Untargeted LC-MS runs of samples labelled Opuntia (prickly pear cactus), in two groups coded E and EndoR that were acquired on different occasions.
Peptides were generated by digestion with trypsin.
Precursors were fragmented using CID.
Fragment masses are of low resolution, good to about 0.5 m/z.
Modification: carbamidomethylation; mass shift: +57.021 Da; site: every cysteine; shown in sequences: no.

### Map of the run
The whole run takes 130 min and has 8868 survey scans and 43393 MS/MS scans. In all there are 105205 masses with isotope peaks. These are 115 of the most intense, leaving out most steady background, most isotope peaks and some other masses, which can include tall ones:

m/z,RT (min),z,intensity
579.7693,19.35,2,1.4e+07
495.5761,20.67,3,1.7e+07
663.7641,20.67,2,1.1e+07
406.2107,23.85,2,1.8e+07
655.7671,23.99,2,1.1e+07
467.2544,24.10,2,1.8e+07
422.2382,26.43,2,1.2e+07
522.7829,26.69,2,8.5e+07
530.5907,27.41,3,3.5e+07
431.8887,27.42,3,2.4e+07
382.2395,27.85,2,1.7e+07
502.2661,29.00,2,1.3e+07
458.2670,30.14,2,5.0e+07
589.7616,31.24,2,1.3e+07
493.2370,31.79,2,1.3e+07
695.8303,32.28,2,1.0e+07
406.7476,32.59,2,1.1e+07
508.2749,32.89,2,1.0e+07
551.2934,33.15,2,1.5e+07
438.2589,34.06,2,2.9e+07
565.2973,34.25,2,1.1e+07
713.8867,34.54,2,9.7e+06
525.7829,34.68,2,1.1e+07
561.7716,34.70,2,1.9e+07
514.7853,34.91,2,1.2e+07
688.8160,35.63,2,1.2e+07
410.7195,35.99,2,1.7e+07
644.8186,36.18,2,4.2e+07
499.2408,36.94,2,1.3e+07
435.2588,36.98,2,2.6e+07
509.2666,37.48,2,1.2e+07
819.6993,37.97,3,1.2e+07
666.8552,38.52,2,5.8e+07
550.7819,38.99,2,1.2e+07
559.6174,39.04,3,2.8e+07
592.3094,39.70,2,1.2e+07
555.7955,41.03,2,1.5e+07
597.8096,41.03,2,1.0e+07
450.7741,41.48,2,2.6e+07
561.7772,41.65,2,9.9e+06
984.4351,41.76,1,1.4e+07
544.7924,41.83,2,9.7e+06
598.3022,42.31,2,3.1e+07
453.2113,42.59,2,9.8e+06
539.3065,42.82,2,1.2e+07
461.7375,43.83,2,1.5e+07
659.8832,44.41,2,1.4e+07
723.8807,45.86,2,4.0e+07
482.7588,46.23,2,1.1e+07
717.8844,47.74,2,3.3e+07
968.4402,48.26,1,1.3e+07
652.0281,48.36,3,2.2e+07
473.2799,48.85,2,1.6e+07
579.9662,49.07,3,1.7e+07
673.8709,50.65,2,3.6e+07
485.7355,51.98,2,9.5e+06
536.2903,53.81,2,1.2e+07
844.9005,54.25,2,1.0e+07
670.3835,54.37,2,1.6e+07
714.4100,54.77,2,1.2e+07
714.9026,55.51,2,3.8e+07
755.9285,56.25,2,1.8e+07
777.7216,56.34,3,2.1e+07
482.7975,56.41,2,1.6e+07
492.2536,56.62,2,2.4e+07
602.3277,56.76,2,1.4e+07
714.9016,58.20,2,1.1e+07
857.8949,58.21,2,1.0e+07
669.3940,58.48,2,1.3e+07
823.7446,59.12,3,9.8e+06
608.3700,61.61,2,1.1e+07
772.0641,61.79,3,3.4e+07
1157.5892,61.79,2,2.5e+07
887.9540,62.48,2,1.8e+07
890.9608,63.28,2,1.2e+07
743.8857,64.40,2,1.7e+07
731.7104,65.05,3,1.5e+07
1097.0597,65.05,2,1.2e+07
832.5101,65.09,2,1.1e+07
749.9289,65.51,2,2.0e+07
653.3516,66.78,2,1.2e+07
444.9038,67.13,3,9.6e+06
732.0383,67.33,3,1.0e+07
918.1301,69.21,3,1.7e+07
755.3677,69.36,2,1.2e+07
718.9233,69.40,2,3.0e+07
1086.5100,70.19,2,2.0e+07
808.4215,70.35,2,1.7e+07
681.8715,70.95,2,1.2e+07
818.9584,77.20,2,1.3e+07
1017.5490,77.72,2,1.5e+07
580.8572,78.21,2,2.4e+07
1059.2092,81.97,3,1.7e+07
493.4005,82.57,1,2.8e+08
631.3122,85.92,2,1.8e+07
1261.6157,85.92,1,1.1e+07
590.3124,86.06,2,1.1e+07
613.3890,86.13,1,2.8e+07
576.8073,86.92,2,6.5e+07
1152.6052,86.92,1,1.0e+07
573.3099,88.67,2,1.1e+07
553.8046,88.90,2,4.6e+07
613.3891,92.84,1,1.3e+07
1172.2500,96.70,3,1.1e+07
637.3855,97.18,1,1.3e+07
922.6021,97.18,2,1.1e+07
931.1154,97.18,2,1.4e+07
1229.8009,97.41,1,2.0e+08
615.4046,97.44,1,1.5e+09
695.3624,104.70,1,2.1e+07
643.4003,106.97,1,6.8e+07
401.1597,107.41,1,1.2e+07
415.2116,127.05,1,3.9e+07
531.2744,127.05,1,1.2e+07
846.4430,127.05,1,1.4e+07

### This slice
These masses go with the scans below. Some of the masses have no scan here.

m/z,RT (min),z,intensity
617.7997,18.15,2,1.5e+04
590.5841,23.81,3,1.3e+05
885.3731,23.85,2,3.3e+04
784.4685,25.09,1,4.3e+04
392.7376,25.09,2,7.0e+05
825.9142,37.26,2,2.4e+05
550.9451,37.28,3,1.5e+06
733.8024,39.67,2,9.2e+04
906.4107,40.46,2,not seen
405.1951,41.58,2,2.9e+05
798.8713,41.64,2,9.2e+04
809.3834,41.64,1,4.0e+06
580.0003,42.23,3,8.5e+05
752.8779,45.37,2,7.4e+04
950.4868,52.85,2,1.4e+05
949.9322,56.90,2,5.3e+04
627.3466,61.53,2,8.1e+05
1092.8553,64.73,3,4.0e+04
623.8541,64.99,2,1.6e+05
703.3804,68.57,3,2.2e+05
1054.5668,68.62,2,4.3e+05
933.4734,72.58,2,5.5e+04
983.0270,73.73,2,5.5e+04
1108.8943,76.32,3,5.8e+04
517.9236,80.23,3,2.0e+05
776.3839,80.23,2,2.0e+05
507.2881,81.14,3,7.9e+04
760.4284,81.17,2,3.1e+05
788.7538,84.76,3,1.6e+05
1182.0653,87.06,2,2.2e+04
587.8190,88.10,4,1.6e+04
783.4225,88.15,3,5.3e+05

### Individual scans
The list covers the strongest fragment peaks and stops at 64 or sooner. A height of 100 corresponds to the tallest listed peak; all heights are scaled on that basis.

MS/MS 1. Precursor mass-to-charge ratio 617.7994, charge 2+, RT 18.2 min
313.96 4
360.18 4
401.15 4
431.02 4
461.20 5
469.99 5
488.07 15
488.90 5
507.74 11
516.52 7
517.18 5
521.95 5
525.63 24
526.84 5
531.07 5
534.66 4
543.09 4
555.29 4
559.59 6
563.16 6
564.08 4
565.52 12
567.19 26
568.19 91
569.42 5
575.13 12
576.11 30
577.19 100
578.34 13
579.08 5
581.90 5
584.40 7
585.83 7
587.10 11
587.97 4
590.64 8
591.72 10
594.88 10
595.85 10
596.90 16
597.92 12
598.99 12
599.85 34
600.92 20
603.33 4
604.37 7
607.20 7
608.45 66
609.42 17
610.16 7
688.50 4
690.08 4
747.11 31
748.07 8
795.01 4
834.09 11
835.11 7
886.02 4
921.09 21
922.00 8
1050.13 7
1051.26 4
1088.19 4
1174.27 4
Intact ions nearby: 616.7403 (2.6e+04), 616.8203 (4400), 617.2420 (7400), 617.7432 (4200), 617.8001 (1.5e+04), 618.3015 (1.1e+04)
Suggested sequence: LAESSGDSGANVK, almost certain, 99%
Assigned peaks:
313.96 4 b3
360.18 4 y3
401.15 4 b4
431.02 4 y4
461.20 5 y10 2+
469.99 5 ?
488.07 15 b5 or y5
488.90 5 ?
507.74 11 ?
516.52 7 ?
517.18 5 ?
521.95 5 ?
525.63 24 y11 2+
526.84 5 ?
531.07 5 ?
534.66 4 ?
543.09 4 ?
555.29 4 ?
559.59 6 ?
563.16 6 ?
564.08 4 ?
565.52 12 ?
567.19 26 ?
568.19 91 ?
569.42 5 ?
575.13 12 y6
576.11 30 ?
577.19 100 ?
578.34 13 ?
579.08 5 ?
581.90 5 ?
584.40 7 ?
585.83 7 ?
587.10 11 ?
587.97 4 ?
590.64 8 ?
591.72 10 ?
594.88 10 ?
595.85 10 ?
596.90 16 ?
597.92 12 ?
598.99 12 ?
599.85 34 ?
600.92 20 ?
603.33 4 ?
604.37 7 ?
607.20 7 ?
608.45 66 parent-H2O 2+
609.42 17 ?
610.16 7 ?
688.50 4 ?
690.08 4 y7
747.11 31 y8 or b8
748.07 8 ?
795.01 4 ?
834.09 11 y9
835.11 7 y9 iso1
886.02 4 ?
921.09 21 ?
922.00 8 ?
1050.13 7 ?
1051.26 4 ?
1088.19 4 b12
1174.27 4 ?

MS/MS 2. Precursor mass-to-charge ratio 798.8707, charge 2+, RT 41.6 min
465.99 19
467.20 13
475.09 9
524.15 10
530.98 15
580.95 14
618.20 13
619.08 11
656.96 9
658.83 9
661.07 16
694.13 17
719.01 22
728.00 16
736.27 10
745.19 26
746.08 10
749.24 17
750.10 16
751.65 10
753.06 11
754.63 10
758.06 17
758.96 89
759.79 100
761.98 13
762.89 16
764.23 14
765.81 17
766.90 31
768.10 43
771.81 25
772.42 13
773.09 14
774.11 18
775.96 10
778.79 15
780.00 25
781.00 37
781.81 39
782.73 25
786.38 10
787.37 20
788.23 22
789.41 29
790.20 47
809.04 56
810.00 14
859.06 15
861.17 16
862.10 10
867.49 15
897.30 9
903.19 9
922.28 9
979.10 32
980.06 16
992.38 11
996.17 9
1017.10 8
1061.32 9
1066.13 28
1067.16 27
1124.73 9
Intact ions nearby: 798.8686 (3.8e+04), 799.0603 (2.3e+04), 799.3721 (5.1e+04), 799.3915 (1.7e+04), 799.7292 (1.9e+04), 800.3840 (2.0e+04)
Suggested sequence: AAQM[Oxidation]LSGIDLDSGM[Oxidation]R, almost certain, 99%
Assigned peaks:
465.99 19 y4
467.20 13 ?
475.09 9 ?
524.15 10 ?
530.98 15 b5
580.95 14 y5
618.20 13 b6
619.08 11 ?
656.96 9 ?
658.83 9 ?
661.07 16 ?
694.13 17 y6
719.01 22 ?
728.00 16 ?
736.27 10 ?
745.19 26 ?
746.08 10 ?
749.24 17 ?
750.10 16 ?
751.65 10 ?
753.06 11 ?
754.63 10 ?
758.06 17 ?
758.96 89 ?
759.79 100 ?
761.98 13 ?
762.89 16 ?
764.23 14 ?
765.81 17 ?
766.90 31 ?
768.10 43 ?
771.81 25 ?
772.42 13 ?
773.09 14 ?
774.11 18 ?
775.96 10 ?
778.79 15 ?
780.00 25 ?
781.00 37 ?
781.81 39 ?
782.73 25 ?
786.38 10 ?
787.37 20 ?
788.23 22 b8
789.41 29 ?
790.20 47 ?
809.04 56 y7
810.00 14 y7 iso1
859.06 15 ?
861.17 16 ?
862.10 10 ?
867.49 15 ?
897.30 9 ?
903.19 9 b9
922.28 9 y8
979.10 32 y9
980.06 16 y9 iso1
992.38 11 ?
996.17 9 ?
1017.10 8 ?
1061.32 9 ?
1066.13 28 y10
1067.16 27 ?
1124.73 9 ?

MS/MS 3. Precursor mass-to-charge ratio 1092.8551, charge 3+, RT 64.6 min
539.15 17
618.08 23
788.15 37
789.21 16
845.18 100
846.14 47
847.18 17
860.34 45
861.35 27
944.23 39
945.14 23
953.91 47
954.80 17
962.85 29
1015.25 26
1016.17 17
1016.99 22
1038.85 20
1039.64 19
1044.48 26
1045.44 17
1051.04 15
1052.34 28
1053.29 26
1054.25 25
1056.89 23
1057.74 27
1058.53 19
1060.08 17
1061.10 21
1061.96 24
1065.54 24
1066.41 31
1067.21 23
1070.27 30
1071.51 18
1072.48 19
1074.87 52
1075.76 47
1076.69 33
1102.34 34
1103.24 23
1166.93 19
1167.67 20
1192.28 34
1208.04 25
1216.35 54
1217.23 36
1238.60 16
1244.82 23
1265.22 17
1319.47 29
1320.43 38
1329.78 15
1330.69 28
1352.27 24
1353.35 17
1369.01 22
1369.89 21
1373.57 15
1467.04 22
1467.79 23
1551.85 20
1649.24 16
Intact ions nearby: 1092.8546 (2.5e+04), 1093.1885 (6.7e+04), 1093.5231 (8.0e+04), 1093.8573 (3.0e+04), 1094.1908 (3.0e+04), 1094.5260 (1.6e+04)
Suggested sequence: EVDPVVYNM[Oxidation]LHEDPGNVSYSAVGGLSDQIR, almost certain, 99%
Assigned peaks:
539.15 17 ?
618.08 23 y5
788.15 37 y7
789.21 16 y7 iso1
845.18 100 y8
846.14 47 y8 iso1
847.18 17 ?
860.34 45 y17 2+
861.35 27 ?
944.23 39 y9
945.14 23 y9 iso1
953.91 47 b17-H2O 2+
954.80 17 ?
962.85 29 b17 2+
1015.25 26 y10
1016.17 17 y10 iso1
1016.99 22 ?
1038.85 20 ?
1039.64 19 ?
1044.48 26 ?
1045.44 17 ?
1051.04 15 y20 2+
1052.34 28 ?
1053.29 26 ?
1054.25 25 ?
1056.89 23 ?
1057.74 27 ?
1058.53 19 ?
1060.08 17 ?
1061.10 21 ?
1061.96 24 ?
1065.54 24 ?
1066.41 31 ?
1067.21 23 ?
1070.27 30 ?
1071.51 18 ?
1072.48 19 ?
1074.87 52 ?
1075.76 47 ?
1076.69 33 ?
1102.34 34 y11
1103.24 23 y11 iso1
1166.93 19 b21 2+
1167.67 20 ?
1192.28 34 ?
1208.04 25 ?
1216.35 54 b22 2+
1217.23 36 ?
1238.60 16 ?
1244.82 23 b23 2+
1265.22 17 ?
1319.47 29 y24 2+
1320.43 38 ?
1329.78 15 b25 2+
1330.69 28 ?
1352.27 24 ?
1353.35 17 ?
1369.01 22 y25 2+
1369.89 21 ?
1373.57 15 b26 2+
1467.04 22 y27 2+
1467.79 23 ?
1551.85 20 ?
1649.24 16 ?

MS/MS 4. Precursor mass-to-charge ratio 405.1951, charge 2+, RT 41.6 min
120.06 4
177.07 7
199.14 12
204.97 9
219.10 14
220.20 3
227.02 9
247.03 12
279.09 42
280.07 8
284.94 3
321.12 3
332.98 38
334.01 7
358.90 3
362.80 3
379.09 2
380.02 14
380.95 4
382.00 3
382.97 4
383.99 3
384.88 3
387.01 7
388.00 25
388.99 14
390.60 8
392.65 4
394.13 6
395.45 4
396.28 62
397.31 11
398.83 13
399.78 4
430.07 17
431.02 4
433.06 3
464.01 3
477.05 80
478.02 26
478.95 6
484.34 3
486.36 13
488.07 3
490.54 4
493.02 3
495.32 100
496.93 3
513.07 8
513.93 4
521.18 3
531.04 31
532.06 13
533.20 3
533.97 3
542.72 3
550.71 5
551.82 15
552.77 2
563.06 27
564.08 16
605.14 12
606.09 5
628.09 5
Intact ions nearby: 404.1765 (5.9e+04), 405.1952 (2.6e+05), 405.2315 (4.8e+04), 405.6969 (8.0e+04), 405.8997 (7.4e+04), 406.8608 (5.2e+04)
Suggested sequence: GFQPTPY, highly likely, 95%
Assigned peaks:
120.06 4 ?
177.07 7 ?
199.14 12 ?
204.97 9 b2
219.10 14 ?
220.20 3 ?
227.02 9 ?
247.03 12 ?
279.09 42 y2
280.07 8 ?
284.94 3 ?
321.12 3 ?
332.98 38 b3
334.01 7 ?
358.90 3 ?
362.80 3 ?
379.09 2 ?
380.02 14 y3
380.95 4 y3 iso1
382.00 3 ?
382.97 4 ?
383.99 3 ?
384.88 3 ?
387.01 7 ?
388.00 25 ?
388.99 14 ?
390.60 8 ?
392.65 4 ?
394.13 6 ?
395.45 4 ?
396.28 62 parent-H2O 2+
397.31 11 ?
398.83 13 ?
399.78 4 ?
430.07 17 b4
431.02 4 b4 iso1
433.06 3 ?
464.01 3 ?
477.05 80 y4
478.02 26 y4 iso1
478.95 6 ?
484.34 3 ?
486.36 13 ?
488.07 3 ?
490.54 4 ?
493.02 3 ?
495.32 100 ?
496.93 3 ?
513.07 8 b5-H2O
513.93 4 b5-H2O iso1
521.18 3 ?
531.04 31 b5
532.06 13 b5 iso1
533.20 3 ?
533.97 3 ?
542.72 3 ?
550.71 5 ?
551.82 15 ?
552.77 2 ?
563.06 27 ?
564.08 16 ?
605.14 12 y5
606.09 5 y5 iso1
628.09 5 b6

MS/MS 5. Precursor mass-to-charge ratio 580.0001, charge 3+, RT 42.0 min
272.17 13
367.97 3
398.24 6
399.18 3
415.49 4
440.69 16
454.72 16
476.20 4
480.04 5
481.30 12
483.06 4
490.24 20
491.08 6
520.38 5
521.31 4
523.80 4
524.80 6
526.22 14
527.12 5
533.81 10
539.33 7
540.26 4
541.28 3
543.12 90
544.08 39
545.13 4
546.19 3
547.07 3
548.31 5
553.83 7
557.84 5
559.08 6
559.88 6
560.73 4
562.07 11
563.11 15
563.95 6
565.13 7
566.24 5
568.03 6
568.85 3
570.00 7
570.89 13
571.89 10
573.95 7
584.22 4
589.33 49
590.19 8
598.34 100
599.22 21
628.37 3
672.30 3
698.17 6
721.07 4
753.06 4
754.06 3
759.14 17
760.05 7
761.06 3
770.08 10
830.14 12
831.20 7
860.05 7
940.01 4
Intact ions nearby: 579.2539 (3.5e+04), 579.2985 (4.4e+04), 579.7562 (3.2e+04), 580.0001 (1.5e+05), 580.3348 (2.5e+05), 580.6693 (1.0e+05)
Suggested sequence: KLIGATNPLASEPGTIR, about even, 50% / KIIGATNPLASEPGTIR, about even, 50%
The I/L forms fit the peaks equally well.
Assigned peaks (first sequence):
272.17 13 y5 2+
367.97 3 ?
398.24 6 ?
399.18 3 ?
415.49 4 y8 2+
440.69 16 ?
454.72 16 b9 2+
476.20 4 ?
480.04 5 ?
481.30 12 b10-H2O 2+
483.06 4 b5
490.24 20 b10 2+
491.08 6 ?
520.38 5 ?
521.31 4 ?
523.80 4 ?
524.80 6 ?
526.22 14 y5-NH3
527.12 5 y5-NH3 iso1
533.81 10 b11 2+
539.33 7 ?
540.26 4 ?
541.28 3 ?
543.12 90 y5
544.08 39 y5 iso1
545.13 4 ?
546.19 3 ?
547.07 3 ?
548.31 5 ?
553.83 7 ?
557.84 5 ?
559.08 6 ?
559.88 6 ?
560.73 4 ?
562.07 11 ?
563.11 15 ?
563.95 6 ?
565.13 7 ?
566.24 5 ?
568.03 6 ?
568.85 3 ?
570.00 7 ?
570.89 13 ?
571.89 10 ?
573.95 7 ?
584.22 4 b6
589.33 49 b12-H2O 2+
590.19 8 ?
598.34 100 b12 2+
599.22 21 ?
628.37 3 ?
672.30 3 y6
698.17 6 b7
721.07 4 ?
753.06 4 ?
754.06 3 ?
759.14 17 y7
760.05 7 y7 iso1
761.06 3 ?
770.08 10 ?
830.14 12 y8
831.20 7 y8 iso1
860.05 7 ?
940.01 4 ?

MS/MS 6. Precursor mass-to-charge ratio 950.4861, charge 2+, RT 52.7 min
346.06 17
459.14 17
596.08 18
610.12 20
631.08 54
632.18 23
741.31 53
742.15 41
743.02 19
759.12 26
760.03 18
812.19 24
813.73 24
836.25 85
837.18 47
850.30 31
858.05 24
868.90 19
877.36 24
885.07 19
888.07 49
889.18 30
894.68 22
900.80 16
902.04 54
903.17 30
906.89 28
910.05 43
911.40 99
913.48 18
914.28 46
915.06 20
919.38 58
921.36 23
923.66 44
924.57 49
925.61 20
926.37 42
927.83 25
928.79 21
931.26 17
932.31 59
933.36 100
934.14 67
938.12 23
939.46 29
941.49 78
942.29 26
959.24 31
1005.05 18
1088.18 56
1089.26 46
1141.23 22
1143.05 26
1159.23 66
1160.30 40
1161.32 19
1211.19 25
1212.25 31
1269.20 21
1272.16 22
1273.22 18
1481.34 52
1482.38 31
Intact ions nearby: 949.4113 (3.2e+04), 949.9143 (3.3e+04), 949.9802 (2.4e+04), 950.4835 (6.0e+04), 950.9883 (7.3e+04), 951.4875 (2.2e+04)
Suggested sequence: LSQDLALAEAEQGDLQAK, almost certain, 99%
Assigned peaks:
346.06 17 y3
459.14 17 y4
596.08 18 ?
610.12 20 b6-H2O
631.08 54 y6
632.18 23 y6 iso1
741.31 53 b7
742.15 41 ?
743.02 19 ?
759.12 26 y7
760.03 18 ?
812.19 24 b8
813.73 24 ?
836.25 85 ?
837.18 47 ?
850.30 31 y16 2+
858.05 24 ?
868.90 19 ?
877.36 24 ?
885.07 19 ?
888.07 49 y8
889.18 30 y8 iso1
894.68 22 ?
900.80 16 ?
902.04 54 ?
903.17 30 ?
906.89 28 ?
910.05 43 ?
911.40 99 ?
913.48 18 ?
914.28 46 ?
915.06 20 ?
919.38 58 ?
921.36 23 ?
923.66 44 ?
924.57 49 ?
925.61 20 ?
926.37 42 ?
927.83 25 ?
928.79 21 ?
931.26 17 ?
932.31 59 ?
933.36 100 ?
934.14 67 ?
938.12 23 ?
939.46 29 ?
941.49 78 parent-H2O 2+
942.29 26 ?
959.24 31 y9
1005.05 18 ?
1088.18 56 y10
1089.26 46 y10 iso1
1141.23 22 b11
1143.05 26 ?
1159.23 66 y11
1160.30 40 y11 iso1
1161.32 19 ?
1211.19 25 ?
1212.25 31 ?
1269.20 21 b12
1272.16 22 y12
1273.22 18 y12 iso1
1481.34 52 ?
1482.38 31 ?

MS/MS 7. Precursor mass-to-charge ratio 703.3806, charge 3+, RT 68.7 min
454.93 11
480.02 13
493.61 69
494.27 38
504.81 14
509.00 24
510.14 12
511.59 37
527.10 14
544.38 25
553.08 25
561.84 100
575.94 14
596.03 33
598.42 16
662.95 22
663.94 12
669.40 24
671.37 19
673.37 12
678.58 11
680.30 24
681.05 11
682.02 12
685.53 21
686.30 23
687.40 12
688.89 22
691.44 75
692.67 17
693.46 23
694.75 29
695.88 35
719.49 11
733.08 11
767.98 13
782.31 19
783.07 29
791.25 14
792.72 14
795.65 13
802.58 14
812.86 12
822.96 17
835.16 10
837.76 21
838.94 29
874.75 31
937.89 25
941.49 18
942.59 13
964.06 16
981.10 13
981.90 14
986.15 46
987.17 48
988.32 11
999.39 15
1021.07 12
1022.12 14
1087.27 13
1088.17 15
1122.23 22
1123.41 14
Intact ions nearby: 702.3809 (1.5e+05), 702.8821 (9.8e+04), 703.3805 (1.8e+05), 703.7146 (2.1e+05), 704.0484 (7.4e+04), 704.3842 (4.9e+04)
Suggested sequence: ELVNAPANVLTPEALAAEASK, highly likely, 90%
Assigned peaks:
454.93 11 ?
480.02 13 ?
493.61 69 y10 2+
494.27 38 ?
504.81 14 y5
509.00 24 b5-H2O
510.14 12 ?
511.59 37 b10 2+
527.10 14 b5
544.38 25 ?
553.08 25 ?
561.84 100 b11 2+
575.94 14 y6
596.03 33 ?
598.42 16 ?
662.95 22 ?
663.94 12 ?
669.40 24 ?
671.37 19 ?
673.37 12 ?
678.58 11 ?
680.30 24 ?
681.05 11 ?
682.02 12 ?
685.53 21 ?
686.30 23 ?
687.40 12 ?
688.89 22 ?
691.44 75 ?
692.67 17 ?
693.46 23 ?
694.75 29 ?
695.88 35 ?
719.49 11 ?
733.08 11 ?
767.98 13 ?
782.31 19 ?
783.07 29 ?
791.25 14 y16 2+ or b8-H2O
792.72 14 ?
795.65 13 ?
802.58 14 ?
812.86 12 ?
822.96 17 ?
835.16 10 ?
837.76 21 b17 2+
838.94 29 ?
874.75 31 ?
937.89 25 b19 2+
941.49 18 ?
942.59 13 ?
964.06 16 ?
981.10 13 ?
981.90 14 ?
986.15 46 y10
987.17 48 ?
988.32 11 ?
999.39 15 ?
1021.07 12 ?
1022.12 14 ?
1087.27 13 y11
1088.17 15 ?
1122.23 22 b11
1123.41 14 b11 iso1

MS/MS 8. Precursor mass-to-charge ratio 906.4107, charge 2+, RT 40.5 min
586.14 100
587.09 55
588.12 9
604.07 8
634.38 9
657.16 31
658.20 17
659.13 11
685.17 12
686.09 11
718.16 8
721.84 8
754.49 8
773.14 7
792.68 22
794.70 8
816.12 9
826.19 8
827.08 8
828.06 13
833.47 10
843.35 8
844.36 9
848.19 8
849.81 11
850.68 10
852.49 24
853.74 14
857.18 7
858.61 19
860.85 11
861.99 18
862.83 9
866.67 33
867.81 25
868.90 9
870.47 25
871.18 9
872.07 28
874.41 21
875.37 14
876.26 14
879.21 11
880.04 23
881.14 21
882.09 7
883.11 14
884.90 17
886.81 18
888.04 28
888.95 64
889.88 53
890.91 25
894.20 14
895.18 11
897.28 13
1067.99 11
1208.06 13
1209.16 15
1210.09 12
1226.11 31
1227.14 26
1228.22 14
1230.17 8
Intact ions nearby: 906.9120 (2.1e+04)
Suggested sequence: GTGM[Oxidation]TEEFEEVPVQSR, less likely, 25%
Assigned peaks:
586.14 100 y5
587.09 55 ?
588.12 9 ?
604.07 8 ?
634.38 9 ?
657.16 31 ?
658.20 17 ?
659.13 11 ?
685.17 12 ?
686.09 11 ?
718.16 8 ?
721.84 8 ?
754.49 8 ?
773.14 7 ?
792.68 22 ?
794.70 8 ?
816.12 9 ?
826.19 8 ?
827.08 8 ?
828.06 13 ?
833.47 10 ?
843.35 8 ?
844.36 9 ?
848.19 8 ?
849.81 11 ?
850.68 10 ?
852.49 24 ?
853.74 14 ?
857.18 7 ?
858.61 19 ?
860.85 11 ?
861.99 18 ?
862.83 9 ?
866.67 33 ?
867.81 25 ?
868.90 9 ?
870.47 25 ?
871.18 9 ?
872.07 28 ?
874.41 21 ?
875.37 14 ?
876.26 14 ?
879.21 11 ?
880.04 23 ?
881.14 21 ?
882.09 7 ?
883.11 14 ?
884.90 17 ?
886.81 18 ?
888.04 28 ?
888.95 64 ?
889.88 53 ?
890.91 25 ?
894.20 14 ?
895.18 11 ?
897.28 13 parent-H2O 2+
1067.99 11 ?
1208.06 13 ?
1209.16 15 ?
1210.09 12 ?
1226.11 31 ?
1227.14 26 ?
1228.22 14 ?
1230.17 8 ?

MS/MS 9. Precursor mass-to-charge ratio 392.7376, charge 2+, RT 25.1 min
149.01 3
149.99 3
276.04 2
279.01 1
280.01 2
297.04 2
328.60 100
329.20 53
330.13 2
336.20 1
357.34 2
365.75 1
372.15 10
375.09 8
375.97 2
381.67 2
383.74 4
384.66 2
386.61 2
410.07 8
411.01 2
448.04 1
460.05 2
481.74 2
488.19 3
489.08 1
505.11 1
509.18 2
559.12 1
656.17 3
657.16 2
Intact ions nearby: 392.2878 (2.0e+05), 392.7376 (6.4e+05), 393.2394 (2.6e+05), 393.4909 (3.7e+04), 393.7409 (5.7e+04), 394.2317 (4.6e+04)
Suggested sequence: GAPALVTR, almost certain, 99%
Assigned peaks:
149.01 3 ?
149.99 3 ?
276.04 2 y2
279.01 1 ?
280.01 2 ?
297.04 2 b4
328.60 100 y6 2+
329.20 53 ?
330.13 2 ?
336.20 1 ?
357.34 2 ?
365.75 1 ?
372.15 10 ?
375.09 8 y3
375.97 2 y3 iso1
381.67 2 ?
383.74 4 parent-H2O 2+
384.66 2 ?
386.61 2 ?
410.07 8 b5
411.01 2 b5 iso1
448.04 1 ?
460.05 2 ?
481.74 2 ?
488.19 3 y4
489.08 1 y4 iso1
505.11 1 ?
509.18 2 b6
559.12 1 ?
656.17 3 y6
657.16 2 y6 iso1

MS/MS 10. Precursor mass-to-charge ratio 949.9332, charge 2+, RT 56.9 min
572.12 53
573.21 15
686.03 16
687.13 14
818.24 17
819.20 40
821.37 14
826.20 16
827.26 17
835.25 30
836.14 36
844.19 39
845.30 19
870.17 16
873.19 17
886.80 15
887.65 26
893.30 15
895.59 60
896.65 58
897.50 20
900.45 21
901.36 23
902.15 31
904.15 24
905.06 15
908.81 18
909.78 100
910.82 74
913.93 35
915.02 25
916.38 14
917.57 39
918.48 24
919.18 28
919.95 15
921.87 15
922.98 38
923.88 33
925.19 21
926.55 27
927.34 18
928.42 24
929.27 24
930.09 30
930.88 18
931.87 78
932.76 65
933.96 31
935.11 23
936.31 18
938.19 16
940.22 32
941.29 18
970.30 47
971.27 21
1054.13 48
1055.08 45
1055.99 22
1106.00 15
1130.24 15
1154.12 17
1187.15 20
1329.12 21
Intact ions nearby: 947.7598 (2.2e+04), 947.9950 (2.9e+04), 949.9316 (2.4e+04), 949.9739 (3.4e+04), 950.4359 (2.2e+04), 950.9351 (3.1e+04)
Suggested sequence: DFYGNDGPSPYNPLQSK, more likely than not, 65%
Assigned peaks:
572.12 53 y5
573.21 15 y5 iso1
686.03 16 ?
687.13 14 ?
818.24 17 ?
819.20 40 y15 2+
821.37 14 ?
826.20 16 ?
827.26 17 ?
835.25 30 ?
836.14 36 ?
844.19 39 ?
845.30 19 ?
870.17 16 ?
873.19 17 ?
886.80 15 ?
887.65 26 ?
893.30 15 ?
895.59 60 ?
896.65 58 ?
897.50 20 ?
900.45 21 ?
901.36 23 ?
902.15 31 ?
904.15 24 ?
905.06 15 ?
908.81 18 ?
909.78 100 ?
910.82 74 ?
913.93 35 ?
915.02 25 ?
916.38 14 ?
917.57 39 ?
918.48 24 ?
919.18 28 ?
919.95 15 ?
921.87 15 ?
922.98 38 ?
923.88 33 ?
925.19 21 ?
926.55 27 ?
927.34 18 ?
928.42 24 ?
929.27 24 ?
930.09 30 ?
930.88 18 ?
931.87 78 ?
932.76 65 ?
933.96 31 ?
935.11 23 ?
936.31 18 ?
938.19 16 ?
940.22 32 ?
941.29 18 ?
970.30 47 ?
971.27 21 ?
1054.13 48 ?
1055.08 45 ?
1055.99 22 ?
1106.00 15 ?
1130.24 15 ?
1154.12 17 ?
1187.15 20 ?
1329.12 21 ?

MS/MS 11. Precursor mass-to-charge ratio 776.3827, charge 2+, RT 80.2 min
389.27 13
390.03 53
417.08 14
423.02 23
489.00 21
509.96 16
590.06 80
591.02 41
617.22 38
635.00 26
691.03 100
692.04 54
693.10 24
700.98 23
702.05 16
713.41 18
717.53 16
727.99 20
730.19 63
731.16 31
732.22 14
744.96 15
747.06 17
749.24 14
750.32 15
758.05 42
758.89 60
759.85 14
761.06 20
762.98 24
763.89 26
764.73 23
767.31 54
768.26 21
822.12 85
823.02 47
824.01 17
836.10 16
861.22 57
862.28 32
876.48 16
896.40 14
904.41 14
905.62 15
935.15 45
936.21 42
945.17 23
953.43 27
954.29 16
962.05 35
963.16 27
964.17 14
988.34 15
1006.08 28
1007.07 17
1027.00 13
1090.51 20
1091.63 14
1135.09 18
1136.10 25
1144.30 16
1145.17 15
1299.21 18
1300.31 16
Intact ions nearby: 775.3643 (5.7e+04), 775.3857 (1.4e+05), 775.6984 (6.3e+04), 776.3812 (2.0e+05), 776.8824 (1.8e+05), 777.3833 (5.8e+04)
Suggested sequence: FGIVEALMTTVHSM[Oxidation], highly likely, 95%
Assigned peaks:
389.27 13 ?
390.03 53 y3
417.08 14 b4
423.02 23 ?
489.00 21 y4
509.96 16 ?
590.06 80 y5
591.02 41 y5 iso1
617.22 38 b6
635.00 26 ?
691.03 100 y6
692.04 54 y6 iso1
693.10 24 ?
700.98 23 ?
702.05 16 ?
713.41 18 ?
717.53 16 ?
727.99 20 ?
730.19 63 b7
731.16 31 b7 iso1
732.22 14 ?
744.96 15 ?
747.06 17 ?
749.24 14 ?
750.32 15 ?
758.05 42 ?
758.89 60 ?
759.85 14 ?
761.06 20 ?
762.98 24 ?
763.89 26 ?
764.73 23 ?
767.31 54 parent-H2O 2+
768.26 21 ?
822.12 85 y7
823.02 47 y7 iso1
824.01 17 ?
836.10 16 ?
861.22 57 b8
862.28 32 b8 iso1
876.48 16 ?
896.40 14 ?
904.41 14 ?
905.62 15 ?
935.15 45 y8
936.21 42 ?
945.17 23 ?
953.43 27 ?
954.29 16 ?
962.05 35 b9
963.16 27 b9 iso1
964.17 14 ?
988.34 15 y9-H2O
1006.08 28 y9
1007.07 17 y9 iso1
1027.00 13 ?
1090.51 20 ?
1091.63 14 ?
1135.09 18 ?
1136.10 25 ?
1144.30 16 b11-H2O
1145.17 15 ?
1299.21 18 ?
1300.31 16 ?

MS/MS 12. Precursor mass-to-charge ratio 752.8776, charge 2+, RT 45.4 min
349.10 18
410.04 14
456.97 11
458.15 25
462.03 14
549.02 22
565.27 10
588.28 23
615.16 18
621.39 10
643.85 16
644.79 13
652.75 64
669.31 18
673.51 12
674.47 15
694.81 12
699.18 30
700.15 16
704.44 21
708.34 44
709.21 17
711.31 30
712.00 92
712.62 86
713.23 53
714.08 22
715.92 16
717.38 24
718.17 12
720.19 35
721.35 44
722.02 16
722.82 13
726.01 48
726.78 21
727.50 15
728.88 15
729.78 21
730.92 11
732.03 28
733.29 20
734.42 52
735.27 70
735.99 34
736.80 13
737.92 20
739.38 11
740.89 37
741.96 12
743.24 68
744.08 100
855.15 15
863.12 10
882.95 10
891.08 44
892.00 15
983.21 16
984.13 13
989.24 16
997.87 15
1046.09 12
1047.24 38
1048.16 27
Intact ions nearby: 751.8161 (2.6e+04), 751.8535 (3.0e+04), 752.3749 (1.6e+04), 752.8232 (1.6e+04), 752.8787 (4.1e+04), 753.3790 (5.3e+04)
Suggested sequence: SIEQGVNDLSLSDK, more likely than not, 70%
Assigned peaks:
349.10 18 y3
410.04 14 ?
456.97 11 ?
458.15 25 b4
462.03 14 y4
549.02 22 y5
565.27 10 ?
588.28 23 y11 2+
615.16 18 ?
621.39 10 ?
643.85 16 ?
644.79 13 ?
652.75 64 y12 2+
669.31 18 ?
673.51 12 ?
674.47 15 ?
694.81 12 ?
699.18 30 ?
700.15 16 ?
704.44 21 ?
708.34 44 ?
709.21 17 ?
711.31 30 ?
712.00 92 ?
712.62 86 ?
713.23 53 ?
714.08 22 ?
715.92 16 ?
717.38 24 ?
718.17 12 ?
720.19 35 ?
721.35 44 ?
722.02 16 ?
722.82 13 ?
726.01 48 ?
726.78 21 ?
727.50 15 ?
728.88 15 ?
729.78 21 ?
730.92 11 ?
732.03 28 ?
733.29 20 ?
734.42 52 ?
735.27 70 ?
735.99 34 ?
736.80 13 ?
737.92 20 ?
739.38 11 ?
740.89 37 ?
741.96 12 ?
743.24 68 ?
744.08 100 parent-H2O 2+
855.15 15 ?
863.12 10 ?
882.95 10 ?
891.08 44 y8
892.00 15 y8 iso1
983.21 16 ?
984.13 13 ?
989.24 16 ?
997.87 15 ?
1046.09 12 ?
1047.24 38 y10
1048.16 27 y10 iso1

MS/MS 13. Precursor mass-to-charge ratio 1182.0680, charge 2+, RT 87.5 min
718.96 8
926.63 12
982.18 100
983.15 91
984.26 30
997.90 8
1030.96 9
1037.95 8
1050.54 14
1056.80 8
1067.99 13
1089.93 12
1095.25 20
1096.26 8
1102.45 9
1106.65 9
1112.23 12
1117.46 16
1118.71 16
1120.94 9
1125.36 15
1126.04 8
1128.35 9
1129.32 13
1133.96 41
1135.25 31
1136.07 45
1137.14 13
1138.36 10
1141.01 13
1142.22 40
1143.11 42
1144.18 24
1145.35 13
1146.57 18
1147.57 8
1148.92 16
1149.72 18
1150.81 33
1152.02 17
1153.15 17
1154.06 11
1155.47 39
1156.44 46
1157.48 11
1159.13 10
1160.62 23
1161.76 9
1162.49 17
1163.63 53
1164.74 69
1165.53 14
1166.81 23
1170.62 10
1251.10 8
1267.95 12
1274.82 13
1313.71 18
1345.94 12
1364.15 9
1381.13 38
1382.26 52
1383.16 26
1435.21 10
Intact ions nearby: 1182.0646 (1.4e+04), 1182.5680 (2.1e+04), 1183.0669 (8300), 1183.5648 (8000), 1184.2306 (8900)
Suggested sequence: none found

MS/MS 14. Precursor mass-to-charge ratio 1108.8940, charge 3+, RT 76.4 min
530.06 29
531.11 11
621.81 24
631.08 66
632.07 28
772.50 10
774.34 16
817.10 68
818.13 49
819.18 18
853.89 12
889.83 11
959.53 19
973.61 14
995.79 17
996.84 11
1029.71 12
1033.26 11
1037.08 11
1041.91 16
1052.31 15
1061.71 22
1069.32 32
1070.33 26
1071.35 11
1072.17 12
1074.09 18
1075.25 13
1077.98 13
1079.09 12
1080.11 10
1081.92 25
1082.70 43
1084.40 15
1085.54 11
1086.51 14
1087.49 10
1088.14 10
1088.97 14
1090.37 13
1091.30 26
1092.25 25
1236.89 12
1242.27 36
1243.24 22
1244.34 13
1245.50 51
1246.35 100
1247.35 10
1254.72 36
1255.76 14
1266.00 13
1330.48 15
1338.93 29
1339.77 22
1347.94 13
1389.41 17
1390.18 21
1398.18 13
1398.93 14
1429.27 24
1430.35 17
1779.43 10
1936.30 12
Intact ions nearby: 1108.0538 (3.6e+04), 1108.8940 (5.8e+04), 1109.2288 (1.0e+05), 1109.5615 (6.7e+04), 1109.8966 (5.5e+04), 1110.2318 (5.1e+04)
Suggested sequence: LINEPVEGEGNLLSQLASAM[Oxidation]PQTVSVTPEER, highly likely, 90%
Assigned peaks:
530.06 29 y4
531.11 11 y4 iso1
621.81 24 y11 2+
631.08 66 y5
632.07 28 y5 iso1
772.50 10 ?
774.34 16 y14 2+
817.10 68 y7
818.13 49 ?
819.18 18 ?
853.89 12 b16 2+
889.83 11 b17 2+
959.53 19 b19-H2O 2+
973.61 14 y18 2+
995.79 17 ?
996.84 11 ?
1029.71 12 ?
1033.26 11 ?
1037.08 11 ?
1041.91 16 b20 2+
1052.31 15 ?
1061.71 22 ?
1069.32 32 ?
1070.33 26 ?
1071.35 11 ?
1072.17 12 ?
1074.09 18 ?
1075.25 13 ?
1077.98 13 y20-H2O 2+
1079.09 12 ?
1080.11 10 ?
1081.92 25 ?
1082.70 43 ?
1084.40 15 ?
1085.54 11 ?
1086.51 14 ?
1087.49 10 ?
1088.14 10 ?
1088.97 14 ?
1090.37 13 b21 2+
1091.30 26 ?
1092.25 25 ?
1236.89 12 y23 2+
1242.27 36 y11
1243.24 22 y11 iso1
1244.34 13 ?
1245.50 51 b24-H2O 2+
1246.35 100 ?
1247.35 10 ?
1254.72 36 b24 2+
1255.76 14 ?
1266.00 13 y24 2+
1330.48 15 y25 2+
1338.93 29 ?
1339.77 22 ?
1347.94 13 b26 2+
1389.41 17 y12
1390.18 21 ?
1398.18 13 b27 2+
1398.93 14 ?
1429.27 24 ?
1430.35 17 ?
1779.43 10 ?
1936.30 12 ?

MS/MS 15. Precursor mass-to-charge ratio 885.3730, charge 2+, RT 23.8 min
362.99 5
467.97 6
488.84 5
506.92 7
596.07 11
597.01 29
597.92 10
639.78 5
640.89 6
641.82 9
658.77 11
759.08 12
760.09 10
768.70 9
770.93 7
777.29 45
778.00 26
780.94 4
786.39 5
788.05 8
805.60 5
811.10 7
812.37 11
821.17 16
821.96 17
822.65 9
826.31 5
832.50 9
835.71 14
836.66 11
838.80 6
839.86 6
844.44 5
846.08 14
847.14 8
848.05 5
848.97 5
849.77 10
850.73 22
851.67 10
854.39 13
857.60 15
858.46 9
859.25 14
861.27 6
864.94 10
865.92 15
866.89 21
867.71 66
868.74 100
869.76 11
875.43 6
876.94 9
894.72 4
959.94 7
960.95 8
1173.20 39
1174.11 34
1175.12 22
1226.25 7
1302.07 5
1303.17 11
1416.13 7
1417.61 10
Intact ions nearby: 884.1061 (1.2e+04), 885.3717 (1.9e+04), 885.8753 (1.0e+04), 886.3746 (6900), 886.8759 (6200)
Suggested sequence: SEHNEPTSEYGSGYGR, highly likely, 90%
Assigned peaks:
362.99 5 ?
467.97 6 b4
488.84 5 ?
506.92 7 ?
596.07 11 y6
597.01 29 b5
597.92 10 b5 iso1
639.78 5 ?
640.89 6 ?
641.82 9 ?
658.77 11 ?
759.08 12 y7
760.09 10 ?
768.70 9 ?
770.93 7 ?
777.29 45 y14 2+
778.00 26 b7-NH3
780.94 4 ?
786.39 5 ?
788.05 8 ?
805.60 5 ?
811.10 7 ?
812.37 11 ?
821.17 16 ?
821.96 17 ?
822.65 9 ?
826.31 5 ?
832.50 9 ?
835.71 14 ?
836.66 11 ?
838.80 6 ?
839.86 6 ?
844.44 5 ?
846.08 14 ?
847.14 8 ?
848.05 5 ?
848.97 5 ?
849.77 10 ?
850.73 22 ?
851.67 10 ?
854.39 13 ?
857.60 15 ?
858.46 9 ?
859.25 14 ?
861.27 6 ?
864.94 10 ?
865.92 15 ?
866.89 21 ?
867.71 66 ?
868.74 100 ?
869.76 11 ?
875.43 6 ?
876.94 9 ?
894.72 4 ?
959.94 7 ?
960.95 8 ?
1173.20 39 y11
1174.11 34 y11 iso1
1175.12 22 ?
1226.25 7 ?
1302.07 5 ?
1303.17 11 ?
1416.13 7 ?
1417.61 10 ?

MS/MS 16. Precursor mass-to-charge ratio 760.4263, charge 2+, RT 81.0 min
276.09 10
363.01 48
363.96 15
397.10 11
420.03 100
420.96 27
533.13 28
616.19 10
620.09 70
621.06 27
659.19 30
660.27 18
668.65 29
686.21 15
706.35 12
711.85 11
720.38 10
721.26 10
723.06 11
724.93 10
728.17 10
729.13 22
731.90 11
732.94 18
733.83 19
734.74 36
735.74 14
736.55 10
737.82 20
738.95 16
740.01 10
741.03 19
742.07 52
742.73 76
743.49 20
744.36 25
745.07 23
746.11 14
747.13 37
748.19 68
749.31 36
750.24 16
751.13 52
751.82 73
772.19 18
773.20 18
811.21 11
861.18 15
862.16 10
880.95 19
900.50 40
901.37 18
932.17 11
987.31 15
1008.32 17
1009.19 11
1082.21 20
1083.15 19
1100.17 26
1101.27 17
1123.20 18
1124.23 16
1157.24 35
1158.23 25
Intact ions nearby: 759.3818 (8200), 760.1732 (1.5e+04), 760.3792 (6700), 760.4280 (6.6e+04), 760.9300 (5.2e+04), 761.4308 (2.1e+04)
Suggested sequence: AIIVDFIQSLGSTR, almost certain, 99%
Assigned peaks:
276.09 10 y2
363.01 48 y3
363.96 15 y3 iso1
397.10 11 b4
420.03 100 y4
420.96 27 y4 iso1
533.13 28 y5
616.19 10 ?
620.09 70 y6
621.06 27 y6 iso1
659.19 30 b6
660.27 18 ?
668.65 29 ?
686.21 15 ?
706.35 12 ?
711.85 11 ?
720.38 10 ?
721.26 10 ?
723.06 11 ?
724.93 10 y13 2+
728.17 10 ?
729.13 22 ?
731.90 11 ?
732.94 18 ?
733.83 19 ?
734.74 36 ?
735.74 14 ?
736.55 10 ?
737.82 20 ?
738.95 16 ?
740.01 10 ?
741.03 19 ?
742.07 52 ?
742.73 76 ?
743.49 20 ?
744.36 25 ?
745.07 23 ?
746.11 14 ?
747.13 37 ?
748.19 68 y7
749.31 36 y7 iso1
750.24 16 ?
751.13 52 parent-H2O 2+
751.82 73 ?
772.19 18 b7
773.20 18 ?
811.21 11 ?
861.18 15 y8
862.16 10 y8 iso1
880.95 19 ?
900.50 40 b8
901.37 18 b8 iso1
932.17 11 ?
987.31 15 b9
1008.32 17 y9
1009.19 11 y9 iso1
1082.21 20 ?
1083.15 19 ?
1100.17 26 ?
1101.27 17 ?
1123.20 18 ?
1124.23 16 ?
1157.24 35 ?
1158.23 25 ?

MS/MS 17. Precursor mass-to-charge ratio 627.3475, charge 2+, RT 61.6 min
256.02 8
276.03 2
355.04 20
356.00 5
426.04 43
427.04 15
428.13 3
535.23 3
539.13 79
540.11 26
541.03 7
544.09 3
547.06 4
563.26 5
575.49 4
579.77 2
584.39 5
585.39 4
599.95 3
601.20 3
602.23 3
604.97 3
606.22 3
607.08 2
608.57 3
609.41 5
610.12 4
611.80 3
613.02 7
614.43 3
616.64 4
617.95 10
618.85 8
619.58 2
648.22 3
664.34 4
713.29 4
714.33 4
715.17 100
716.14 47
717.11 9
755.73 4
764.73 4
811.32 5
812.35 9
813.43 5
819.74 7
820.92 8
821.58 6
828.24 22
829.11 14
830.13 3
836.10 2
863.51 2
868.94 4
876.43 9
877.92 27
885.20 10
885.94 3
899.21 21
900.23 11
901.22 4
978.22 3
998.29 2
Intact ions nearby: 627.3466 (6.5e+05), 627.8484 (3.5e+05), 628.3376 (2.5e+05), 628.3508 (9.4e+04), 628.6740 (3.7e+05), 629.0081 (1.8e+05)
Suggested sequence: [Acetyl]-AAAVAIPDNLTR, almost certain, 99%
Assigned peaks:
256.02 8 b3
276.03 2 y2
355.04 20 b4
356.00 5 b4 iso1
426.04 43 b5
427.04 15 b5 iso1
428.13 3 ?
535.23 3 ?
539.13 79 b6
540.11 26 b6 iso1
541.03 7 ?
544.09 3 ?
547.06 4 ?
563.26 5 ?
575.49 4 ?
579.77 2 ?
584.39 5 ?
585.39 4 ?
599.95 3 ?
601.20 3 y5-NH3
602.23 3 ?
604.97 3 ?
606.22 3 ?
607.08 2 ?
608.57 3 ?
609.41 5 ?
610.12 4 ?
611.80 3 ?
613.02 7 ?
614.43 3 ?
616.64 4 ?
617.95 10 ?
618.85 8 ?
619.58 2 ?
648.22 3 ?
664.34 4 ?
713.29 4 ?
714.33 4 ?
715.17 100 y6
716.14 47 y6 iso1
717.11 9 ?
755.73 4 ?
764.73 4 ?
811.32 5 y7-NH3
812.35 9 ?
813.43 5 ?
819.74 7 ?
820.92 8 ?
821.58 6 ?
828.24 22 y7
829.11 14 y7 iso1
830.13 3 ?
836.10 2 ?
863.51 2 ?
868.94 4 ?
876.43 9 ?
877.92 27 ?
885.20 10 ?
885.94 3 ?
899.21 21 y8
900.23 11 y8 iso1
901.22 4 ?
978.22 3 ?
998.29 2 y9

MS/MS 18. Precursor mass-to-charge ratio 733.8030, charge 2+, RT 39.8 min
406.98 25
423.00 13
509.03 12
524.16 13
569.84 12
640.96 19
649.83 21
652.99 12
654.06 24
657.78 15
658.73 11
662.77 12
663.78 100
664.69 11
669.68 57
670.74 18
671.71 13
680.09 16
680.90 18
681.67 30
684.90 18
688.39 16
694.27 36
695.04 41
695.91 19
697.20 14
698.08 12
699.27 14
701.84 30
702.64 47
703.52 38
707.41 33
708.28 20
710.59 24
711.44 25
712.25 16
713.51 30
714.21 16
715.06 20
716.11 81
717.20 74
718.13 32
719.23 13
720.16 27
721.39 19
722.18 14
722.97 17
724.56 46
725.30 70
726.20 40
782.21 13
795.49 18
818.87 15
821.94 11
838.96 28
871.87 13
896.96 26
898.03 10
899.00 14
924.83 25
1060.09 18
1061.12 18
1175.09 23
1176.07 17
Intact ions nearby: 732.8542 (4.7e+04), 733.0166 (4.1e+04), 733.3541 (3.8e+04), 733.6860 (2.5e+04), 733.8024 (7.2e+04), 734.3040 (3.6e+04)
Suggested sequence: AGYDYDEETFEK, almost certain, 99%
Assigned peaks:
406.98 25 b4
423.00 13 y3
509.03 12 ?
524.16 13 y4
569.84 12 b5
640.96 19 ?
649.83 21 ?
652.99 12 y5
654.06 24 ?
657.78 15 ?
658.73 11 ?
662.77 12 ?
663.78 100 ?
664.69 11 ?
669.68 57 y10 2+
670.74 18 ?
671.71 13 ?
680.09 16 ?
680.90 18 ?
681.67 30 ?
684.90 18 b6
688.39 16 ?
694.27 36 ?
695.04 41 ?
695.91 19 ?
697.20 14 ?
698.08 12 ?
699.27 14 ?
701.84 30 ?
702.64 47 ?
703.52 38 ?
707.41 33 ?
708.28 20 ?
710.59 24 ?
711.44 25 ?
712.25 16 ?
713.51 30 ?
714.21 16 ?
715.06 20 ?
716.11 81 ?
717.20 74 ?
718.13 32 ?
719.23 13 ?
720.16 27 ?
721.39 19 ?
722.18 14 ?
722.97 17 ?
724.56 46 parent-H2O 2+
725.30 70 ?
726.20 40 ?
782.21 13 y6
795.49 18 ?
818.87 15 ?
821.94 11 ?
838.96 28 ?
871.87 13 ?
896.96 26 y7
898.03 10 y7 iso1
899.00 14 ?
924.83 25 ?
1060.09 18 y8
1061.12 18 ?
1175.09 23 y9
1176.07 17 y9 iso1

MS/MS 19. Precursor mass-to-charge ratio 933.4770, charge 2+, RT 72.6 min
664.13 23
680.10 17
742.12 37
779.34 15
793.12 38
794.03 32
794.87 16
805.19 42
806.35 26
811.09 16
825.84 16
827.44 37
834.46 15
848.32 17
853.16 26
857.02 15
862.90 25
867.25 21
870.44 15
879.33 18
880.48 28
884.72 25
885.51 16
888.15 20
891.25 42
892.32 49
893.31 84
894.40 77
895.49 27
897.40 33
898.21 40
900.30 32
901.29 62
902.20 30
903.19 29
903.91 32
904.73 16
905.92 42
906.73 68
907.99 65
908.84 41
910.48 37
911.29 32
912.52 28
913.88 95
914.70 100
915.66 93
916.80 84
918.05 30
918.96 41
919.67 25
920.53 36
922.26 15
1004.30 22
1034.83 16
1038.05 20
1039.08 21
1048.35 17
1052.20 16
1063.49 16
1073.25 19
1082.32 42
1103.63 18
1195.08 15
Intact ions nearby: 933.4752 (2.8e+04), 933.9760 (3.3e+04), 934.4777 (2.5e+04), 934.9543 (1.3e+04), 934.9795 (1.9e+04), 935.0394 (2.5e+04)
Suggested sequence: IVENQNEFVESFLAAR, less likely, 25%
Assigned peaks:
664.13 23 y6
680.10 17 b6-H2O
742.12 37 ?
779.34 15 ?
793.12 38 y7
794.03 32 ?
794.87 16 ?
805.19 42 ?
806.35 26 ?
811.09 16 ?
825.84 16 ?
827.44 37 y14 2+ or b7
834.46 15 ?
848.32 17 ?
853.16 26 ?
857.02 15 ?
862.90 25 ?
867.25 21 ?
870.44 15 ?
879.33 18 ?
880.48 28 ?
884.72 25 ?
885.51 16 ?
888.15 20 ?
891.25 42 ?
892.32 49 y8
893.31 84 ?
894.40 77 ?
895.49 27 ?
897.40 33 ?
898.21 40 ?
900.30 32 ?
901.29 62 ?
902.20 30 ?
903.19 29 ?
903.91 32 ?
904.73 16 ?
905.92 42 ?
906.73 68 ?
907.99 65 ?
908.84 41 ?
910.48 37 ?
911.29 32 ?
912.52 28 ?
913.88 95 ?
914.70 100 ?
915.66 93 ?
916.80 84 ?
918.05 30 ?
918.96 41 ?
919.67 25 ?
920.53 36 ?
922.26 15 ?
1004.30 22 ?
1034.83 16 ?
1038.05 20 ?
1039.08 21 ?
1048.35 17 ?
1052.20 16 ?
1063.49 16 ?
1073.25 19 b9
1082.32 42 ?
1103.63 18 ?
1195.08 15 ?

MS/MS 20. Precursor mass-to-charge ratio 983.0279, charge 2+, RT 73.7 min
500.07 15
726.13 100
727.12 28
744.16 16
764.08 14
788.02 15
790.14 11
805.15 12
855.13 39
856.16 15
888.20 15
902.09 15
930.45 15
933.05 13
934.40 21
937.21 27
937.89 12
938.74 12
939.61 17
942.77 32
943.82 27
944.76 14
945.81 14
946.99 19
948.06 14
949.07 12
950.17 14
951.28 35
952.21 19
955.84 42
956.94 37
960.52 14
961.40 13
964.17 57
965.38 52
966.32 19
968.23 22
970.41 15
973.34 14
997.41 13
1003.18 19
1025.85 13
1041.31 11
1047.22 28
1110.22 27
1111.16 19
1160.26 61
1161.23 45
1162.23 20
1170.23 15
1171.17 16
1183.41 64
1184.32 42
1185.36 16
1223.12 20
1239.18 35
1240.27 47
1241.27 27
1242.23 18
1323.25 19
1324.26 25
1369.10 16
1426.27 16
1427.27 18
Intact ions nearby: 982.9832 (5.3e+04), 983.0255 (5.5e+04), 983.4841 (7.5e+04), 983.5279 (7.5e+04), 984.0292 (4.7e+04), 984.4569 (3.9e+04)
Suggested sequence: unassigned

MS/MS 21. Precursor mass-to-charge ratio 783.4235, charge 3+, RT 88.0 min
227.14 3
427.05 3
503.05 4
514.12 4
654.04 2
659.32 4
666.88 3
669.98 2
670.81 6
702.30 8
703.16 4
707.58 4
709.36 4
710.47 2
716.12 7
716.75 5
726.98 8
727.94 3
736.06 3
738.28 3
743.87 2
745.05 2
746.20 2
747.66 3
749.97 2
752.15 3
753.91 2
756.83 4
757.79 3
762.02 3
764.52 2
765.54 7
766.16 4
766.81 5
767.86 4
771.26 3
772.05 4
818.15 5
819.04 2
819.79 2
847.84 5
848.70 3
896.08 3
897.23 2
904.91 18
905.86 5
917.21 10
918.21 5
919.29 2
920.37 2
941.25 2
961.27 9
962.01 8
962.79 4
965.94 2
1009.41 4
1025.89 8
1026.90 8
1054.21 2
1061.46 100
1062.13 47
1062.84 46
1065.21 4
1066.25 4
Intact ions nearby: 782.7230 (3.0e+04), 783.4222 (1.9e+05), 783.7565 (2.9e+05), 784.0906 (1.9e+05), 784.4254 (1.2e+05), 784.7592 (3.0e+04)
Suggested sequence: LIAELNEILAHDVVDEAGLWK, almost certain, 99%
Assigned peaks:
227.14 3 ?
427.05 3 b4
503.05 4 y4
514.12 4 ?
654.04 2 ?
659.32 4 ?
666.88 3 ?
669.98 2 ?
670.81 6 ?
702.30 8 y19-NH3 3+ or y19-H2O 3+
703.16 4 ?
707.58 4 ?
709.36 4 ?
710.47 2 ?
716.12 7 ?
716.75 5 ?
726.98 8 ?
727.94 3 ?
736.06 3 ?
738.28 3 ?
743.87 2 ?
745.05 2 ?
746.20 2 ?
747.66 3 ?
749.97 2 ?
752.15 3 ?
753.91 2 ?
756.83 4 ?
757.79 3 ?
762.02 3 ?
764.52 2 ?
765.54 7 ?
766.16 4 ?
766.81 5 ?
767.86 4 ?
771.26 3 ?
772.05 4 ?
818.15 5 y7
819.04 2 y7 iso1
819.79 2 ?
847.84 5 y15 2+
848.70 3 ?
896.08 3 ?
897.23 2 ?
904.91 18 y16 2+
905.86 5 ?
917.21 10 y8
918.21 5 y8 iso1
919.29 2 ?
920.37 2 ?
941.25 2 ?
961.27 9 y17 2+
962.01 8 ?
962.79 4 ?
965.94 2 ?
1009.41 4 b9
1025.89 8 y18 2+
1026.90 8 ?
1054.21 2 ?
1061.46 100 y19 2+
1062.13 47 ?
1062.84 46 ?
1065.21 4 ?
1066.25 4 ?

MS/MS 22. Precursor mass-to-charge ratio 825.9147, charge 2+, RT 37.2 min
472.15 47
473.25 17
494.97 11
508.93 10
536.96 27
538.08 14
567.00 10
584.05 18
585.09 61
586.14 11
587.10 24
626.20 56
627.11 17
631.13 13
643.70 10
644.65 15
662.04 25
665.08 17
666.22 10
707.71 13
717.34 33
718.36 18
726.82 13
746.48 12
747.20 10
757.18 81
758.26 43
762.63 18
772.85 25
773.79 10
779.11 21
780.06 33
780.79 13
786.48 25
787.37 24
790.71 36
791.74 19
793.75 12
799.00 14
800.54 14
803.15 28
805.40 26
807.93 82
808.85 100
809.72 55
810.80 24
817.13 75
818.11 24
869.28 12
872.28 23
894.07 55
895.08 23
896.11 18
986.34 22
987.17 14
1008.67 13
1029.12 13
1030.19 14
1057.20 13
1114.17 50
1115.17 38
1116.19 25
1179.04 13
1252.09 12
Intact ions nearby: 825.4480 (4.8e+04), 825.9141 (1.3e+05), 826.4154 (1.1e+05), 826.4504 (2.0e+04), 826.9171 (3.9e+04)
Suggested sequence: AEQAHGANN[Deamidated]GLDIALR, almost certain, 98%
Assigned peaks:
472.15 47 y4
473.25 17 y4 iso1
494.97 11 ?
508.93 10 a5
536.96 27 b5
538.08 14 ?
567.00 10 ?
584.05 18 ?
585.09 61 ?
586.14 11 ?
587.10 24 y5
626.20 56 y12 2+
627.11 17 ?
631.13 13 ?
643.70 10 ?
644.65 15 ?
662.04 25 ?
665.08 17 b7
666.22 10 ?
707.71 13 ?
717.34 33 ?
718.36 18 ?
726.82 13 ?
746.48 12 ?
747.20 10 ?
757.18 81 y7
758.26 43 y7 iso1
762.63 18 ?
772.85 25 ?
773.79 10 ?
779.11 21 b8
780.06 33 ?
780.79 13 ?
786.48 25 ?
787.37 24 ?
790.71 36 y15 2+
791.74 19 ?
793.75 12 ?
799.00 14 ?
800.54 14 ?
803.15 28 ?
805.40 26 ?
807.93 82 ?
808.85 100 ?
809.72 55 ?
810.80 24 ?
817.13 75 ?
818.11 24 ?
869.28 12 ?
872.28 23 y8
894.07 55 b9
895.08 23 b9 iso1
896.11 18 ?
986.34 22 y9
987.17 14 y9 iso1
1008.67 13 ?
1029.12 13 ?
1030.19 14 ?
1057.20 13 y10
1114.17 50 y11
1115.17 38 y11 iso1
1116.19 25 ?
1179.04 13 ?
1252.09 12 ?

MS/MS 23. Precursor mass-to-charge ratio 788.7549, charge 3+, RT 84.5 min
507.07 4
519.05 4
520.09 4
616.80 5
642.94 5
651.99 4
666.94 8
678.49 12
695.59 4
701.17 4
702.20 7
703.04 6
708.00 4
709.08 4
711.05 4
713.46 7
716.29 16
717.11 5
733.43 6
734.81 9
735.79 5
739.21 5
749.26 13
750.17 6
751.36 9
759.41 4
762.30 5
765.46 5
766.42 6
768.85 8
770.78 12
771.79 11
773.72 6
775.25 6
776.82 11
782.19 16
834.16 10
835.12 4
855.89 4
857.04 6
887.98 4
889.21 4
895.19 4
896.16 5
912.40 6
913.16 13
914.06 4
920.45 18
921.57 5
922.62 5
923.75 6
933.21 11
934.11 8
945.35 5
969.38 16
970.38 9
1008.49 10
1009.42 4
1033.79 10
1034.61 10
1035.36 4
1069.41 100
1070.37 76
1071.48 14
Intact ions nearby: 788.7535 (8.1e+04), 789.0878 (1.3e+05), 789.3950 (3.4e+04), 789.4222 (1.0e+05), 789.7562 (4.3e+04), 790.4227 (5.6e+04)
Relative to scan 21, this peptide measures about 15.99 Da heavier. Shifted by that mass, divided by the ion's charge: scan 21's y7 to 834.16, y16 2+ to 913.16, y17 2+ to 969.38, y19 2+ to 1069.41.
Suggested sequence: LIAELNEILAHDVVDEAGLW[Oxidation]K, more likely than not, 75%
Assigned peaks:
507.07 4 ?
519.05 4 ?
520.09 4 ?
616.80 5 ?
642.94 5 ?
651.99 4 ?
666.94 8 ?
678.49 12 y12 2+
695.59 4 ?
701.17 4 ?
702.20 7 ?
703.04 6 ?
708.00 4 ?
709.08 4 ?
711.05 4 ?
713.46 7 ?
716.29 16 b13 2+
717.11 5 ?
733.43 6 ?
734.81 9 y13 2+
735.79 5 ?
739.21 5 ?
749.26 13 ?
750.17 6 ?
751.36 9 y20 3+
759.41 4 ?
762.30 5 ?
765.46 5 ?
766.42 6 ?
768.85 8 ?
770.78 12 ?
771.79 11 ?
773.72 6 ?
775.25 6 ?
776.82 11 ?
782.19 16 ?
834.16 10 y7
835.12 4 y7 iso1
855.89 4 ?
857.04 6 ?
887.98 4 ?
889.21 4 ?
895.19 4 ?
896.16 5 ?
912.40 6 ?
913.16 13 y16 2+
914.06 4 ?
920.45 18 ?
921.57 5 ?
922.62 5 ?
923.75 6 ?
933.21 11 ?
934.11 8 ?
945.35 5 ?
969.38 16 y17 2+
970.38 9 ?
1008.49 10 b19 2+
1009.42 4 ?
1033.79 10 ?
1034.61 10 ?
1035.36 4 ?
1069.41 100 y19 2+
1070.37 76 ?
1071.48 14 ?

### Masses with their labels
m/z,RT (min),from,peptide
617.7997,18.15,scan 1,LAESSGDSGANVK
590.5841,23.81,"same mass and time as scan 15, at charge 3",SEHNEPTSEYGSGYGR
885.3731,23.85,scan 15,SEHNEPTSEYGSGYGR
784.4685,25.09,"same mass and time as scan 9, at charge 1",GAPALVTR
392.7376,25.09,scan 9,GAPALVTR
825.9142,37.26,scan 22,AEQAHGANN[Deamidated]GLDIALR
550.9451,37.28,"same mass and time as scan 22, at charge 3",AEQAHGANN[Deamidated]GLDIALR
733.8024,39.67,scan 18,AGYDYDEETFEK
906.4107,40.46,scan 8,GTGM[Oxidation]TEEFEEVPVQSR (only a guess)
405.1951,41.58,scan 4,GFQPTPY
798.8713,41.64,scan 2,AAQM[Oxidation]LSGIDLDSGM[Oxidation]R
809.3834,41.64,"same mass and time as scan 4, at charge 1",GFQPTPY
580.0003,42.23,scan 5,KLIGATNPLASEPGTIR (I or L uncertain)
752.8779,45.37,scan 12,SIEQGVNDLSLSDK (uncertain)
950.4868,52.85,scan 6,LSQDLALAEAEQGDLQAK
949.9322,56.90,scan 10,DFYGNDGPSPYNPLQSK (uncertain)
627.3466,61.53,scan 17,[Acetyl]-AAAVAIPDNLTR
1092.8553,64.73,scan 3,EVDPVVYNM[Oxidation]LHEDPGNVSYSAVGGLSDQIR
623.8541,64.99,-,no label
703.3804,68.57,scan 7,ELVNAPANVLTPEALAAEASK
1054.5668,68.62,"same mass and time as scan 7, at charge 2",ELVNAPANVLTPEALAAEASK
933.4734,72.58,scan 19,IVENQNEFVESFLAAR (only a guess)
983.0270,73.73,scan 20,no label
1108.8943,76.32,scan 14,LINEPVEGEGNLLSQLASAM[Oxidation]PQTVSVTPEER
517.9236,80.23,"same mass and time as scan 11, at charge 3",FGIVEALMTTVHSM[Oxidation]
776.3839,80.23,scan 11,FGIVEALMTTVHSM[Oxidation]
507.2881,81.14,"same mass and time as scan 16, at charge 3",AIIVDFIQSLGSTR
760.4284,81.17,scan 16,AIIVDFIQSLGSTR
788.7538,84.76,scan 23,LIAELNEILAHDVVDEAGLW[Oxidation]K (uncertain)
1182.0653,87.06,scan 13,no label
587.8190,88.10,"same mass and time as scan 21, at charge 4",LIAELNEILAHDVVDEAGLWK
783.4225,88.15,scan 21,LIAELNEILAHDVVDEAGLWK